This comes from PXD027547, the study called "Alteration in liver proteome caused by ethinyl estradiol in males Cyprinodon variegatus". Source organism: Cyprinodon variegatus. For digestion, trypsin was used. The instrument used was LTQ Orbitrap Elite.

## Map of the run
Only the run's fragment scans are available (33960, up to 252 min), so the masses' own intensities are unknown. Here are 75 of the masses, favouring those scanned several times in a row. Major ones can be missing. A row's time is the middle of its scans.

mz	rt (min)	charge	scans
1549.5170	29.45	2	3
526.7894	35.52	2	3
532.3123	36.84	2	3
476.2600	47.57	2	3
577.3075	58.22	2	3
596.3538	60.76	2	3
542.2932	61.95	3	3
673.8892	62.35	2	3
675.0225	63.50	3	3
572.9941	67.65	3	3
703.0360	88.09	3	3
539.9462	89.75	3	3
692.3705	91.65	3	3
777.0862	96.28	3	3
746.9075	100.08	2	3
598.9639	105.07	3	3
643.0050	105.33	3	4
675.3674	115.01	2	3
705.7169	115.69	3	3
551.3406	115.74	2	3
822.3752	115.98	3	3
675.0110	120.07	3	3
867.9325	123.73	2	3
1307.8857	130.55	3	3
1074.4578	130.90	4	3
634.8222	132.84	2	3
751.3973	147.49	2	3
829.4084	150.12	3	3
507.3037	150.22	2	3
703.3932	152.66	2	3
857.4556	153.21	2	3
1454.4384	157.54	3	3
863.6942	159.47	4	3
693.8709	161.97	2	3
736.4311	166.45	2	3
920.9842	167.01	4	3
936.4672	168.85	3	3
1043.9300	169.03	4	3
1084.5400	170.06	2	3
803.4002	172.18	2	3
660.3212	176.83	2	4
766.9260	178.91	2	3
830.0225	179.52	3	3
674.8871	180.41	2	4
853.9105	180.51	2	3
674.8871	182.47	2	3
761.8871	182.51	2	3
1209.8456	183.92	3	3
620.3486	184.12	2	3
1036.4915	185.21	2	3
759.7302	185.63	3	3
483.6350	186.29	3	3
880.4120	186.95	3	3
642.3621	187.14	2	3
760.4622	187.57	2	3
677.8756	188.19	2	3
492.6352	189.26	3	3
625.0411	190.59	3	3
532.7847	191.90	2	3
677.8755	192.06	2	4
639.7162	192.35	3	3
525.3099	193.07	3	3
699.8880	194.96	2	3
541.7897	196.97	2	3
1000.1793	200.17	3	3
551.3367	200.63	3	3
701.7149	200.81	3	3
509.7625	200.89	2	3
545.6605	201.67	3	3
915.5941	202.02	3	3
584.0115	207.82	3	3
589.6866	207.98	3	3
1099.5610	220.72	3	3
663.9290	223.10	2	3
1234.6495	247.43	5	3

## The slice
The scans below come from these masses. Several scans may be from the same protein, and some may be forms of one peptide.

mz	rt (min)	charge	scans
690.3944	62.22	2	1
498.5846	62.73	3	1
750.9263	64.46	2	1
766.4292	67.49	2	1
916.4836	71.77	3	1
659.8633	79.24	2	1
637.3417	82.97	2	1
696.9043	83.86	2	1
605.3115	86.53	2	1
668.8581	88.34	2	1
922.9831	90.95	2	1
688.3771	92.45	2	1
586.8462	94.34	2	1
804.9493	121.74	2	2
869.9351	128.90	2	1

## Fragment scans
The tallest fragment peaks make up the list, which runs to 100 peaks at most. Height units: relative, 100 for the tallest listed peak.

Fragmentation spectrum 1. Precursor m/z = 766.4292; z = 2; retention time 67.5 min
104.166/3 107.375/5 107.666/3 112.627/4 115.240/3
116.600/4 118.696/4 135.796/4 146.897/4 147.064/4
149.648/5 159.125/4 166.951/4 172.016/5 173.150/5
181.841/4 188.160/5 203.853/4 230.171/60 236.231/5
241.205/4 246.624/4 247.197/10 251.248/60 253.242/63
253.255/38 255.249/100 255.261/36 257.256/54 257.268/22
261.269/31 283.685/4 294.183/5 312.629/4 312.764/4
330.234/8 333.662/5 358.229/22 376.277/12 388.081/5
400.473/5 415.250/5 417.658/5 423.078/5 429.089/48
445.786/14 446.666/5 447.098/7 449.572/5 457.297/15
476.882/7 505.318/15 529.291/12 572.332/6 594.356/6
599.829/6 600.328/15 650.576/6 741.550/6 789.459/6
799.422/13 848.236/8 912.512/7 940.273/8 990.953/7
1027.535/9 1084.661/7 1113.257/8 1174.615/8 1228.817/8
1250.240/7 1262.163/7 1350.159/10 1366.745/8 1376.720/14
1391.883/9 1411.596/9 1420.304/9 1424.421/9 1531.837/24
Assignments:
- y1+ +K[+229.1629], 376.277
- y2+ +E, 505.318
- y9+, 1174.615
- b1+ +[+229.1629]-Q, 358.229
- b2+ +G, 415.250
- b3+ +N, 529.291
- b4+ +A, 600.328
- b6+ +AQ, 799.422
- b7+ +L, 912.512
- b8+ +D, 1027.535
- a1+, 330.234
- a4+, 572.332
- p+, 1531.837
- intact tag, 230.171
Interpretation: [+229.1629]-QGNAAQLDEK[+229.1629]
Probability: 90%
Alternatives: none in contention

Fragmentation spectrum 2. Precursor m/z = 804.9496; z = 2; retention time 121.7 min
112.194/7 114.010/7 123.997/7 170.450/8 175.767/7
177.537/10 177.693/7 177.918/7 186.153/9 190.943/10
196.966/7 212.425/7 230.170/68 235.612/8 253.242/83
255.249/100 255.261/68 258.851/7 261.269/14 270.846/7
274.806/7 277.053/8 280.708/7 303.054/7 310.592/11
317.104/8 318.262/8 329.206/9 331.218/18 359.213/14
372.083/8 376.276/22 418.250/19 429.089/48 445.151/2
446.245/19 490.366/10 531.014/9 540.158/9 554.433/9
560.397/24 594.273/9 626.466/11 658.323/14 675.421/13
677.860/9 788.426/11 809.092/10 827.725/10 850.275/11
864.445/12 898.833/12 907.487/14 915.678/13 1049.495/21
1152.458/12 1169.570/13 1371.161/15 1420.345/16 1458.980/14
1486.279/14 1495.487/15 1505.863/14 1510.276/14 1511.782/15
Assignments:
- y1+ +K[+229.1629], 376.276
- y3+ +AL, 560.397
- y4+ +D, 675.421
- b1+ +[+229.1629]-E, 359.213
- b2+ +S, 446.245
- b4+ +PD, 658.323
- b7+ +YID, 1049.495
- a1+, 331.218
- a2+, 418.250
- intact tag, 230.170
Interpretation: [+229.1629]-ESPDYIDALK[+229.1629]
Probability: 98%
Alternatives: none in contention

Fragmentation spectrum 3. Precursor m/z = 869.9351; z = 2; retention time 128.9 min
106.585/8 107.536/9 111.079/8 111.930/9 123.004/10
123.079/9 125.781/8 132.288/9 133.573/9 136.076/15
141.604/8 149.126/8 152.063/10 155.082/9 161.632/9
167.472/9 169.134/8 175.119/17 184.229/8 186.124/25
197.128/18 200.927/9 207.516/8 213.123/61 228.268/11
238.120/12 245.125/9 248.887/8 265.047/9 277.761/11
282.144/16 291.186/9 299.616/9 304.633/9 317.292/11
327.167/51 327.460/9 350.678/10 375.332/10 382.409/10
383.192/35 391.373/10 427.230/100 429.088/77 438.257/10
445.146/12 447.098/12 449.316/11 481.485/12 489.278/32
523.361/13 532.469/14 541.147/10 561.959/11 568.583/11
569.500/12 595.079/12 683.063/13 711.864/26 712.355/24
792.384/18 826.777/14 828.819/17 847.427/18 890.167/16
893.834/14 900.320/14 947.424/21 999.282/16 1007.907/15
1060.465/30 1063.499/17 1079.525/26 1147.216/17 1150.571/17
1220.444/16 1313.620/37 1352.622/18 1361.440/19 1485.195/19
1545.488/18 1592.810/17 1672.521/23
Assignments:
- y1+ +R, 175.119
- y4+ +NLS, 489.278
- y7+ +TSD, 792.384
- y10+ +TSV, 1079.525
- y11+ +A, 1150.571
- b2+ +[+42.0106]-AV, 213.123
- b3+ +N, 327.167
- y2-NH3+, 245.125
- Y immonium, 136.076
Interpretation: [+42.0106]-AVNVYATSVTSDNLSR
Probability: 99%
Alternatives: none in contention

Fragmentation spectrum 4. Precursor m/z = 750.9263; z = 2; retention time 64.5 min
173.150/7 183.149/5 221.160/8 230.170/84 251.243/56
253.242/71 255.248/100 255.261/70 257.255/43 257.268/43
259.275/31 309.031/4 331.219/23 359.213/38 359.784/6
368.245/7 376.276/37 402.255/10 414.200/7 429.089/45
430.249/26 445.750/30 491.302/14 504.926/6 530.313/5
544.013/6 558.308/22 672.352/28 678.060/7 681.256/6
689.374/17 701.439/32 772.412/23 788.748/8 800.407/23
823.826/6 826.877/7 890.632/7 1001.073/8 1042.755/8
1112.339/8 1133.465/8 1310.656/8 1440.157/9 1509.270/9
Assignments:
- y1+ +K[+229.1629], 376.276
- y2+ +D, 491.302
- y4+ +PI, 701.439
- b1+ +[+229.1629]-E, 359.213
- b2+ +A, 430.249
- b3+ +Q, 558.308
- b4+ +N, 672.352
- b5+ +Q, 800.407
- a1+, 331.219
- a2+, 402.255
- a3+, 530.313
- a5+, 772.412
- intact tag, 230.170
Interpretation: [+229.1629]-EAQNQPIDK[+229.1629]
Probability: 99%
Alternatives: none in contention

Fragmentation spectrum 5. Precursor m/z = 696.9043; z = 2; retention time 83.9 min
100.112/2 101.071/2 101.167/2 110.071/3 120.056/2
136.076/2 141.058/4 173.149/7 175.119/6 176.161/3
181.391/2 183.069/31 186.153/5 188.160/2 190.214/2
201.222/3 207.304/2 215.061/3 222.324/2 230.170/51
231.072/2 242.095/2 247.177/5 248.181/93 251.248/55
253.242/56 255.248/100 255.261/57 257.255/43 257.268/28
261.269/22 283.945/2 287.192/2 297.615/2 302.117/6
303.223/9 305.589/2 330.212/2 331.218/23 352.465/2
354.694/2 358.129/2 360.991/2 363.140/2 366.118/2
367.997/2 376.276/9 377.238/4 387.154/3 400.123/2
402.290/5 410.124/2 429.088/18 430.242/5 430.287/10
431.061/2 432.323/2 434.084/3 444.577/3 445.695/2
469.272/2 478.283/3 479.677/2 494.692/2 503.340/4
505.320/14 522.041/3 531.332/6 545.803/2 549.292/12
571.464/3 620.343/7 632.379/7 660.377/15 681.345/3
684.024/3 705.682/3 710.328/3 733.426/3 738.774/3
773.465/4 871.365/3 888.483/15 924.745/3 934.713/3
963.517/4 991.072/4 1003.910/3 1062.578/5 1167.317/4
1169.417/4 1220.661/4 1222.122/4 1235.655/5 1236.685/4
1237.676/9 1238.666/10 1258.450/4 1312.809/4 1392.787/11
Assignments:
- y1+ +K[+229.1629], 376.276
- y2+ +E, 505.320
- y3+ +D, 620.343
- y4+ +I, 733.426
- y6+ +TE, 963.517
- y7+ +V, 1062.578
- b1+ +[+229.1629]-T, 331.218
- b2+ +V, 430.287
- b3+ +T, 531.332
- b4+ +E, 660.377
- b5+ +I, 773.465
- b6+ +D, 888.483
- a1+, 303.223
- a2+, 402.290
- a3+, 503.340
- a4+, 632.379
- intact tag, 230.170
Interpretation: [+229.1629]-TVTEIDEK[+229.1629]
Probability: 90%
Alternatives: none in contention

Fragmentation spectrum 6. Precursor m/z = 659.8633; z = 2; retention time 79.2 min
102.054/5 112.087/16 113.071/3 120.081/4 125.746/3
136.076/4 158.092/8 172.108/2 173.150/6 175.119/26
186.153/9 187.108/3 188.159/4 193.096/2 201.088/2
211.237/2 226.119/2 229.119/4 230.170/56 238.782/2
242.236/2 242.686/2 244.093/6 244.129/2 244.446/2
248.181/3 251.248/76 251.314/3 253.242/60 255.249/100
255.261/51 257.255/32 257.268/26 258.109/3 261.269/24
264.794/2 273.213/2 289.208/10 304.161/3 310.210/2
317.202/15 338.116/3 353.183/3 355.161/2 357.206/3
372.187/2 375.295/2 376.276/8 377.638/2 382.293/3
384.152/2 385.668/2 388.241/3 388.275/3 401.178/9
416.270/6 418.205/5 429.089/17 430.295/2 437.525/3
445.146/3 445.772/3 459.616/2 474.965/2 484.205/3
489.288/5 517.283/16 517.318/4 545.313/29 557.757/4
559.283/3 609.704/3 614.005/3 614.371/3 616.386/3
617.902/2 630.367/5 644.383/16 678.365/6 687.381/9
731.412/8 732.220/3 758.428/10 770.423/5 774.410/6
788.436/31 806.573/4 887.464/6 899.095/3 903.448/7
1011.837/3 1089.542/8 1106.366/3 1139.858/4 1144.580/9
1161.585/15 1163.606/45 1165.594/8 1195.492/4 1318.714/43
Assignments:
- y1+ +R, 175.119
- y2+ +E, 304.161
- y3+ +N, 418.205
- y7+, 774.410
- y8+ +E, 903.448
- b1+ +[+229.1629]-S, 317.202
- b2+ +V, 416.270
- b3+ +E, 545.313
- b4+ +V, 644.383
- b5+ +S, 731.412
- b6+ +G, 788.436
- y1-NH3+, 158.092
- y3-NH3+, 401.178
- b6-H2O+, 770.423
- a1+, 289.208
- a2+, 388.275
- a3+, 517.318
- a4+, 616.386
- p+, 1318.714
- E immonium, 102.054
- R-NH3 immonium, 112.087
- intact tag, 230.170
Interpretation: [+229.1629]-SVEVSGLNER
Probability: 99%
Alternatives: none in contention

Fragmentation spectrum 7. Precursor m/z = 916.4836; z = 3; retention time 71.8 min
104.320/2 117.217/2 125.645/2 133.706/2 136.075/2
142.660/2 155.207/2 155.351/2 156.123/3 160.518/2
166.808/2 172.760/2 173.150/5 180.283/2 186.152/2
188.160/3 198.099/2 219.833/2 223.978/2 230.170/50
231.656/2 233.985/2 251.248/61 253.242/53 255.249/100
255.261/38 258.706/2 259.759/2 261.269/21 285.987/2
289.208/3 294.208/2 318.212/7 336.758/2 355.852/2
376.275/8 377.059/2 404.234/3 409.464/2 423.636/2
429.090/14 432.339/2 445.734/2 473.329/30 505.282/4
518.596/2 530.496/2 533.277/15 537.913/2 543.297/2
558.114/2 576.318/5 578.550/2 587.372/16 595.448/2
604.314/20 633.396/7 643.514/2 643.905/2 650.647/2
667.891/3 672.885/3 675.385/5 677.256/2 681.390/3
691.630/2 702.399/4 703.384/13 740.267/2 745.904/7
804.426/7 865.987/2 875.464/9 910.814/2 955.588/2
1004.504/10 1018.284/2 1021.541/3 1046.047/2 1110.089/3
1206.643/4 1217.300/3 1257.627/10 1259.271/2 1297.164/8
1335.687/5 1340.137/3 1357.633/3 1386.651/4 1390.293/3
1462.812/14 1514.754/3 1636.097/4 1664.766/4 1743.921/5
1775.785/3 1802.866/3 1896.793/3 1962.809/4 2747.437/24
Assignments:
- y1+ +K[+229.1629], 376.275
- y2+ +P, 473.329
- y3+ +N, 587.372
- y4+ +D, 702.399
- y11+, 1257.627
- y12+ +E, 1386.651
- y13+ +K[+229.1629], 1743.921
- b2+ +[+229.1629]-SS, 404.234
- b3+ +E, 533.277
- b4+ +A, 604.314
- b5+ +V, 703.384
- b6+ +T, 804.426
- b7+ +A, 875.464
- b8+ +E, 1004.504
- b9++ +K[+229.1629], 681.390
- b10++ +E, 745.904
- a1+, 289.208
- a3+, 505.282
- a4+, 576.318
- a5+, 675.385
- p-NH3+++, 910.814
- p+, 2747.437
- intact tag, 230.170
Interpretation: [+229.1629]-SSEAVTAEK[+229.1629]EPSGGGAEDNPK[+229.1629]
Probability: 99%
Alternatives: none in contention

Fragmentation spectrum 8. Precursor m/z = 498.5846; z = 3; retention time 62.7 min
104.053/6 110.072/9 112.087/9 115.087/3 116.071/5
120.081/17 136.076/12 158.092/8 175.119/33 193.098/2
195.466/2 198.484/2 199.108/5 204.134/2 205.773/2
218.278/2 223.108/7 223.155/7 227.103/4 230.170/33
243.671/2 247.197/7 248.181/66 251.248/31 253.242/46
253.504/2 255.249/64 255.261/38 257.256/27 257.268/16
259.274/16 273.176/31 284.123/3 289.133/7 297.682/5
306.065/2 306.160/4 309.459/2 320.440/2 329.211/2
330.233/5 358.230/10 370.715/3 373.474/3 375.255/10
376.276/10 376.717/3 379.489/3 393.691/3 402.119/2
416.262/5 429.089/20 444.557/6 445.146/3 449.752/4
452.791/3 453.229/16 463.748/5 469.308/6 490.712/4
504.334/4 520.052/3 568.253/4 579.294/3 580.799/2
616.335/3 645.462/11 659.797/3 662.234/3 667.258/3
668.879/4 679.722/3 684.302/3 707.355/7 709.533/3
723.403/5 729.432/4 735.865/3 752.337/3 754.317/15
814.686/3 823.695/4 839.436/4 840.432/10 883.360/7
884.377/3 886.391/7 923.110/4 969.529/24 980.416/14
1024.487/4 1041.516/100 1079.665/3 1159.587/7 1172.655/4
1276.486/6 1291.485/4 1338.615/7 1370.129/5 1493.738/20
Assignments:
- y1+ +R, 175.119
- y2+ +M, 306.160
- y3+ +F, 453.229
- y4+ +D, 568.253
- y6+ +GE, 754.317
- y7+ +E, 883.360
- y8+ +P, 980.416
- y8++, 490.712
- b1+ +[+229.1629]-Q, 358.230
- b4++ +RPE, 370.715
- b6++ +GE, 463.748
- b7+ +D, 1041.516
- y1-NH3+, 158.092
- y2-NH3+, 289.133
- b3-NH3++, 297.682
- b4-NH3+, 723.403
- b7-NH3+, 1024.487
- a1+, 330.233
- p+, 1493.738
- int(PEG), 284.123
- M immonium, 104.053
- R-NH3 immonium, 112.087
- F immonium, 120.081
- intact tag, 230.170
Interpretation: [+229.1629]-QRPEGEDFMR
Probability: 99%
Alternatives: none in contention

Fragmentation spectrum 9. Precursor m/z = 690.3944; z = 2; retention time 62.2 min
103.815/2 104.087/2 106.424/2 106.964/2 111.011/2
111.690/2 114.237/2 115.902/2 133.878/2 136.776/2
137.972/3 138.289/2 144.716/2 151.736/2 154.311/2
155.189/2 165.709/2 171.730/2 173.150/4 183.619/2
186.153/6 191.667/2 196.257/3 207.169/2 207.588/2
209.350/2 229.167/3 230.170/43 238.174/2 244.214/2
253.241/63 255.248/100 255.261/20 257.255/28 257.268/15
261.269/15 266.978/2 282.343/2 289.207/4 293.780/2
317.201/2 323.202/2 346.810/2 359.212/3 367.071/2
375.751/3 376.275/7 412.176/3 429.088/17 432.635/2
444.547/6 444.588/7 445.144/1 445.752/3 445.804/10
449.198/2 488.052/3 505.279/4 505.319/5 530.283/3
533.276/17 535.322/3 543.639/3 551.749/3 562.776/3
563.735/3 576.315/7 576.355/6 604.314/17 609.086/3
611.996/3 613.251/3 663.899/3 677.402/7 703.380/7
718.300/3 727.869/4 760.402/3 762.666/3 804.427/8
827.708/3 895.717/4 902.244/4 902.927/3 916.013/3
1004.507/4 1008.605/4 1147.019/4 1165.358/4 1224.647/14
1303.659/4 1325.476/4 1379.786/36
Against scan 7, the neutral mass is about 1367.65 Da lighter. Shared peaks include that scan's b3+, b4+, b5+, b6+, b8+ and y1+.
Assignments:
- y1+ +K[+229.1629], 376.275
- y2+ +E, 505.319
- y3+ +A, 576.355
- y4+ +T, 677.402
- b1+ +[+229.1629]-S, 317.201
- b3+ +SE, 533.276
- b4+ +A, 604.314
- b5+ +V, 703.380
- b6+ +T, 804.427
- b8+ +AE, 1004.507
- a1+, 289.207
- a3+, 505.279
- a4+, 576.315
- intact tag, 230.170
Interpretation: [+229.1629]-SSEAVTAEK[+229.1629]
Probability: 90%
Alternatives: none in contention

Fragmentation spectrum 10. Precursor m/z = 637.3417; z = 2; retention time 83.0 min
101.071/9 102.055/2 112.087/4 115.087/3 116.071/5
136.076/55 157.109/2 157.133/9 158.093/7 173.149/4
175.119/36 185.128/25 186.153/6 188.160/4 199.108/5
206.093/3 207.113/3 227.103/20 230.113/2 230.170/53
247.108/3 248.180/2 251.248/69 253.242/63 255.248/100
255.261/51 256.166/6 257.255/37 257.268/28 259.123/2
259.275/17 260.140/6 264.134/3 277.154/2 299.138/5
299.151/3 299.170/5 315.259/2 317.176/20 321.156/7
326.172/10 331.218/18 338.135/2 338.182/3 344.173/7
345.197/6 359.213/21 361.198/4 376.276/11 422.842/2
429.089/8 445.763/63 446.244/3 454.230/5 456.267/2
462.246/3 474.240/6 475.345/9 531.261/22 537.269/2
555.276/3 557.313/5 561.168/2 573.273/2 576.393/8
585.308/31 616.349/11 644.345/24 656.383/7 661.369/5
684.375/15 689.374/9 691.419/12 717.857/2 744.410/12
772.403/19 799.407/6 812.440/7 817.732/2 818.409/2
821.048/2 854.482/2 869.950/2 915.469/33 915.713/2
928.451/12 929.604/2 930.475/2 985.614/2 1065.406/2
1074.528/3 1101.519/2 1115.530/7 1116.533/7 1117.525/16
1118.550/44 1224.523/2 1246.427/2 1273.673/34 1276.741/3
Assignments:
- y1+ +R, 175.119
- y2+ +W, 361.198
- y3+ +T, 462.246
- y5+ +VQ, 689.374
- y6+ +E, 818.409
- y7+ +P, 915.469
- b1+ +[+229.1629]-E, 359.213
- b2+ +P, 456.267
- b3+ +E, 585.308
- b4+ +V, 684.375
- b5+ +Q, 812.440
- y1-H2O+, 157.109
- y1-NH3+, 158.093
- y2-NH3+, 344.173
- y4-NH3+, 573.273
- a1+, 331.218
- a3+, 557.313
- a4+, 656.383
- p+, 1273.673
- Q immonium, 101.071
- E immonium, 102.055
- R-NH3 immonium, 112.087
- intact tag, 230.170
Interpretation: [+229.1629]-EPEVQTWR
Probability: 99%
Alternatives: none in contention

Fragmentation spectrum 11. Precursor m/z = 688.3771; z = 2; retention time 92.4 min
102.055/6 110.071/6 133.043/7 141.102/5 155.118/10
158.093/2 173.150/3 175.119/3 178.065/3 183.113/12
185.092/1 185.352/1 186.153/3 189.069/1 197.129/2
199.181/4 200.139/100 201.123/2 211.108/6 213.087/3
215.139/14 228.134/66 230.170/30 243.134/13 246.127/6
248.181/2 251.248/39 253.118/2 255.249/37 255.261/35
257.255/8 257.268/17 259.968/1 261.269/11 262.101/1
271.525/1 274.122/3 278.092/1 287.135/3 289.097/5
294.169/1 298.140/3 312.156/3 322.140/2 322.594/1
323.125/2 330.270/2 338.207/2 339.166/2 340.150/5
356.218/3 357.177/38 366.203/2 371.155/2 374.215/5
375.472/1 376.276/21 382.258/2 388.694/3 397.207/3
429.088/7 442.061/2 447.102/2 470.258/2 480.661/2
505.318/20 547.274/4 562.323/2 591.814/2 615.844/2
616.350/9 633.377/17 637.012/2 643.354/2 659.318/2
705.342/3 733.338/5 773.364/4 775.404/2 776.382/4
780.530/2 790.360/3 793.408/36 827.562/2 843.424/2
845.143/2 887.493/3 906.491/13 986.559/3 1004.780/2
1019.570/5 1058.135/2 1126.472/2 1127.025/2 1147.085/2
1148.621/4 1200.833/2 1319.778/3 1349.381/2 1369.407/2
Assignments:
- y1+ +K[+229.1629], 376.276
- y2+ +E, 505.318
- y3+ +Q, 633.377
- y4+ +C[+57.0215], 793.408
- y4++, 397.207
- y5+ +I, 906.491
- y6+ +L, 1019.570
- y7+ +E, 1148.621
- b2+ +NI, 228.134
- b3+ +E, 357.177
- b4+ +L, 470.258
- y3-NH3+, 616.350
- y4-H2O+, 775.404
- y4-NH3+, 776.382
- y4-NH3++, 388.694
- b2-NH3+, 211.108
- b3-H2O+, 339.166
- b3-NH3+, 340.150
- a2+, 200.139
- int(IE-CO), 215.139
- int(IE), 243.134
- int(IC[+57.0215]-CO), 246.127
- int(IC[+57.0215]), 274.122
- int(C[+57.0215]Q), 289.097
- int(IEL-H2O), 338.207
- int(IEL), 356.218
- E immonium, 102.055
- C(cam) immonium, 133.043
- intact tag, 230.170
Interpretation: NIELIC[+57.0215]QEK[+229.1629]
Probability: 99%
Alternatives: none in contention

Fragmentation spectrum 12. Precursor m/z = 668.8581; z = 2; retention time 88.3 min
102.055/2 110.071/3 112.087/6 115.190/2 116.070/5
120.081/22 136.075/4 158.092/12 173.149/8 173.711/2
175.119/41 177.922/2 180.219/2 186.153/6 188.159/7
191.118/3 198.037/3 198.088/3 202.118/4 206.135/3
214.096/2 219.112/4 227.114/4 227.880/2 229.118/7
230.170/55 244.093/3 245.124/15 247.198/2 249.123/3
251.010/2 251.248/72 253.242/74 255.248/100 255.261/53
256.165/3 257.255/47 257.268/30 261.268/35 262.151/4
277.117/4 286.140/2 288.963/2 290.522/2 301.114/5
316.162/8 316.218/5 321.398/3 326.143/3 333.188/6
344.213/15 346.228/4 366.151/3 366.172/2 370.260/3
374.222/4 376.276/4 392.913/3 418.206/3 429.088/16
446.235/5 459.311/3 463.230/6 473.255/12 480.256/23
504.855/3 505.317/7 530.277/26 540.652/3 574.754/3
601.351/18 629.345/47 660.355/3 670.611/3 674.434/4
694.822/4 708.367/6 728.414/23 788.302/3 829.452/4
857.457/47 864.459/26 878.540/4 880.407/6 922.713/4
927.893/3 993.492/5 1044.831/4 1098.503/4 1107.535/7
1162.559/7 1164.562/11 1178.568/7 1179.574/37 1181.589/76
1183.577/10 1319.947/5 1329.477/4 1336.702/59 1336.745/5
Assignments:
- y1+ +R, 175.119
- y2+ +S, 262.151
- y3+ +A, 333.188
- y4+ +F, 480.256
- y6+ +VE, 708.367
- y8+ +GV, 864.459
- y9+ +E, 993.492
- b1+ +[+229.1629]-N, 344.213
- b2+ +E, 473.255
- b3+ +G, 530.277
- b4+ +V, 629.345
- b5+ +V, 728.414
- b6+ +E, 857.457
- y1-NH3+, 158.092
- y2-NH3+, 245.124
- y3-NH3+, 316.162
- y4-NH3+, 463.230
- a1+, 316.218
- a4+, 601.351
- p+, 1336.702
- int(GVV), 256.165
- int(EGV), 286.140
- E immonium, 102.055
- R-NH3 immonium, 112.087
- F immonium, 120.081
- intact tag, 230.170
Interpretation: [+229.1629]-NEGVVEFASR
Probability: 99%
Alternatives: none in contention

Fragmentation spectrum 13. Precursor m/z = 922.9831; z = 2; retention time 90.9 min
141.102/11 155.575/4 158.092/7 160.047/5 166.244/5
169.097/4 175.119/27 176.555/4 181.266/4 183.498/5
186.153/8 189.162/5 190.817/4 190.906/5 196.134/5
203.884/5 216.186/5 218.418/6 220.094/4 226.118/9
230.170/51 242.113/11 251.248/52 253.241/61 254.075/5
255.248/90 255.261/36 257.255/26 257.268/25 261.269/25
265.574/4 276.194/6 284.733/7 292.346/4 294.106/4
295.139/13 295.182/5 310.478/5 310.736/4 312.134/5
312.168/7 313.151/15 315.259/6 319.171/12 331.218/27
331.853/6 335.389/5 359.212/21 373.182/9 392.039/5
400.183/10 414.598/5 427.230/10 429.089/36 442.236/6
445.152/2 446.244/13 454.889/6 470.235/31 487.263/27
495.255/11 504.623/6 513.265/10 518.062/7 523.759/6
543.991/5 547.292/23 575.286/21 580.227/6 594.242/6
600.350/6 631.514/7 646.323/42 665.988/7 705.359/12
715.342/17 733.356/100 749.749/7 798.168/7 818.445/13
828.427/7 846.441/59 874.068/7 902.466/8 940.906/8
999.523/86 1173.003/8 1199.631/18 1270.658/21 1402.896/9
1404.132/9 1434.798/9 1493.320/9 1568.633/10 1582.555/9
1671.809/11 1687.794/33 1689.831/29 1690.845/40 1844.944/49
Assignments:
- y1+ +R, 175.119
- y3+ +GS, 319.171
- y5+ +PA, 487.263
- y6+ +L, 600.350
- y10+, 902.466
- y11+ +P, 999.523
- y13+ +SI, 1199.631
- y14+ +A, 1270.658
- b1+ +[+229.1629]-E, 359.212
- b2+ +S, 446.244
- b3+ +E, 575.286
- b4+ +A, 646.323
- b5+ +S, 733.356
- b6+ +I, 846.441
- y1-NH3+, 158.092
- y4-NH3+, 373.182
- y5-NH3+, 470.235
- b5-H2O+, 715.342
- b6-H2O+, 828.427
- a1+, 331.218
- a3+, 547.292
- a5+, 705.359
- a6+, 818.445
- p+, 1844.944
- int(PAG), 226.118
- int(PGS), 242.113
- int(PGSA), 313.151
- int(PGSAS), 400.183
- int(PGSASL), 513.265
- intact tag, 230.170
Interpretation: [+229.1629]-ESEASIPGSASLPAGSR
Probability: 99%
Alternatives: none in contention

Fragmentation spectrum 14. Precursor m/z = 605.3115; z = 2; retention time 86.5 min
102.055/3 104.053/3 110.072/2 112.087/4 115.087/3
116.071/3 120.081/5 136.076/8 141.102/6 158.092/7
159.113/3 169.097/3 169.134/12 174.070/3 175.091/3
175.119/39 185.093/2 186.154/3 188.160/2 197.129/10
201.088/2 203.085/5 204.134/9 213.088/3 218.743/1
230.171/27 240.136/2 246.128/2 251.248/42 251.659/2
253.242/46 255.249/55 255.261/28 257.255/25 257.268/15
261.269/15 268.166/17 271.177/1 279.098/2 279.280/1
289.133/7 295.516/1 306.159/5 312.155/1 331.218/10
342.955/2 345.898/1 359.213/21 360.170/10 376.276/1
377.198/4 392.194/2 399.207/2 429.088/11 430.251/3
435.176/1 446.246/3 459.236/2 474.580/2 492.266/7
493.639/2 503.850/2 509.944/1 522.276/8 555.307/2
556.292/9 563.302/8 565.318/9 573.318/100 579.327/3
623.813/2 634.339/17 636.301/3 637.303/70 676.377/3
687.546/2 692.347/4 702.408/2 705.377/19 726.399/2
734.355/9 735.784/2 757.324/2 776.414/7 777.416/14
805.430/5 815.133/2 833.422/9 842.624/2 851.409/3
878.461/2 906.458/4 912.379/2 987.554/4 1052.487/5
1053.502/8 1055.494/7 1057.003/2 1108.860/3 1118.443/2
Assignments:
- y1+ +R, 175.119
- y2+ +M, 306.159
- y3+ +A, 377.198
- y5+ +PV, 573.318
- y7+ +YD, 851.409
- b1+ +[+229.1629]-E, 359.213
- b2+ +Y, 522.276
- b3+ +D, 637.303
- b4+ +P, 734.355
- b5+ +V, 833.422
- y1-NH3+, 158.092
- y2-NH3+, 289.133
- y3-NH3+, 360.170
- y4-NH3+, 459.236
- y5-NH3+, 556.292
- a1+, 331.218
- a5+, 805.430
- int(PVA), 268.166
- int(DPV), 312.155
- int(PVAM), 399.207
- E immonium, 102.055
- M immonium, 104.053
- R-NH3 immonium, 112.087
- Y immonium, 136.076
- intact tag, 230.171
Interpretation: [+229.1629]-EYDPVAMR
Probability: 99%
Alternatives: none in contention

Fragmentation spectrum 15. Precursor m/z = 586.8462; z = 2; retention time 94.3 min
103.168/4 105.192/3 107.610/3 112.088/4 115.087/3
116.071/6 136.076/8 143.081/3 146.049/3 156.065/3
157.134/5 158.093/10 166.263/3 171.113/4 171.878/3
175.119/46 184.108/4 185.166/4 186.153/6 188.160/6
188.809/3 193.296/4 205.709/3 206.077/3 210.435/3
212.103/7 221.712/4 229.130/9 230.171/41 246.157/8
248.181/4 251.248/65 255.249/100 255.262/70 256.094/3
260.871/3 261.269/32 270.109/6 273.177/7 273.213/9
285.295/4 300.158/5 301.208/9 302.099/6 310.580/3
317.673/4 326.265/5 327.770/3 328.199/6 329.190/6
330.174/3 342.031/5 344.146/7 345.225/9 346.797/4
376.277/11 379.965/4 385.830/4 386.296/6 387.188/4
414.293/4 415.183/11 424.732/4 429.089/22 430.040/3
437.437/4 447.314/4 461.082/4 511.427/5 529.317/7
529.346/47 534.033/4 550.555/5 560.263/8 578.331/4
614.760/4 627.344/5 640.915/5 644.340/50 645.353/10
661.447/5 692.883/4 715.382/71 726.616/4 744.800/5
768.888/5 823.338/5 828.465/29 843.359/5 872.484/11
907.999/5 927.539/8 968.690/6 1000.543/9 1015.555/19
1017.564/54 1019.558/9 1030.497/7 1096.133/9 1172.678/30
Assignments:
- y1+ +R, 175.119
- y2+ +A, 246.157
- y3+ +V, 345.225
- y5+ +AI, 529.346
- y8+ +LDD, 872.484
- b1+ +[+229.1629]-A, 301.208
- b2+ +L, 414.293
- b3+ +D, 529.317
- b4+ +D, 644.340
- b5+ +A, 715.382
- b6+ +I, 828.465
- b7+ +V, 927.539
- y1-NH3+, 158.093
- y2-NH3+, 229.130
- y3-NH3+, 328.199
- y6-NH3+, 627.344
- a1+, 273.213
- a2+, 386.296
- p-NH3++, 578.331
- p+, 1172.678
- int(DAI), 300.158
- int(DDA), 302.099
- int(LDD), 344.146
- int(LDDA), 415.183
- R-NH3 immonium, 112.088
- intact tag, 230.171
Interpretation: [+229.1629]-ALDDAIVAR
Probability: 99%
Alternatives: none in contention

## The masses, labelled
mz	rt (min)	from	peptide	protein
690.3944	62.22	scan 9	[+229.1629]-SSEAVTAEK[+229.1629]	2',3'-cyclic-nucleotide 3'-phosphodiesterase (A0A3Q2DYE9)
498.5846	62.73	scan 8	[+229.1629]-QRPEGEDFMR	Niemann-Pick disease, type C1 (A0A3Q2DFM1)
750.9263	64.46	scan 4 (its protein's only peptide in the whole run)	[+229.1629]-EAQNQPIDK[+229.1629]	Cleavage stimulation factor subunit 3 (A0A3Q2EEV3) (rests on one peptide)
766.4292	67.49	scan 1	[+229.1629]-QGNAAQLDEK[+229.1629]	Phenylalanine--tRNA ligase alpha subunit (A0A3Q2CLS3)
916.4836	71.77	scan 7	[+229.1629]-SSEAVTAEK[+229.1629]EPSGGGAEDNPK[+229.1629]	2',3'-cyclic-nucleotide 3'-phosphodiesterase (A0A3Q2DYE9)
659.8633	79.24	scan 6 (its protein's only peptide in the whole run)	[+229.1629]-SVEVSGLNER	Peptide deformylase (A0A3Q2DH33) (rests on one peptide)
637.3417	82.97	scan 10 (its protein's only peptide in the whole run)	[+229.1629]-EPEVQTWR	Reticulon (A0A3Q2DR93) (rests on one peptide)
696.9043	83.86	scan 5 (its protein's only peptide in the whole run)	[+229.1629]-TVTEIDEK[+229.1629]	Proteasome activator complex subunit 3 (A0A3Q2DU79) (rests on one peptide)
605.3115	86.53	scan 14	[+229.1629]-EYDPVAMR	Microtubule-associated protein RP/EB family member 1 (A0A3Q2CJX8)
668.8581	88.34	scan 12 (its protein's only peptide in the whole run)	[+229.1629]-NEGVVEFASR	Serine and arginine rich splicing factor 5a (A0A3Q2GM83) (rests on one peptide)
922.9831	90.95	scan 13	[+229.1629]-ESEASIPGSASLPAGSR	2',3'-cyclic-nucleotide 3'-phosphodiesterase (A0A3Q2DYE9)
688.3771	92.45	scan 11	NIELIC[+57.0215]QEK[+229.1629]	Microtubule-associated protein RP/EB family member 1 (A0A3Q2CJX8)
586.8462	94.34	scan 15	[+229.1629]-ALDDAIVAR	2',3'-cyclic-nucleotide 3'-phosphodiesterase (A0A3Q2DYE9)
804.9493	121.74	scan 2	[+229.1629]-ESPDYIDALK[+229.1629]	Niemann-Pick disease, type C1 (A0A3Q2DFM1)
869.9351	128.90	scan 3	[+42.0106]-AVNVYATSVTSDNLSR	Microtubule-associated protein RP/EB family member 1 (A0A3Q2CJX8)

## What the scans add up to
- Scans 2 and 8: 2 peptides of Niemann-Pick disease, type C1 (A0A3Q2DFM1). These scans cover residues 986-995 and 1044-1053 of its 1270 residues.
- Scans 3, 11 and 14: 3 peptides of Microtubule-associated protein RP/EB family member 1 (A0A3Q2CJX8). These scans cover residues 2-17, 123-130 and 215-223 of its 256 residues.
- Scans 7, 9, 13 and 15: 4 peptides of 2',3'-cyclic-nucleotide 3'-phosphodiesterase (A0A3Q2DYE9). These scans cover residues 264-284, 389-397 and 602-618 of its 707 residues.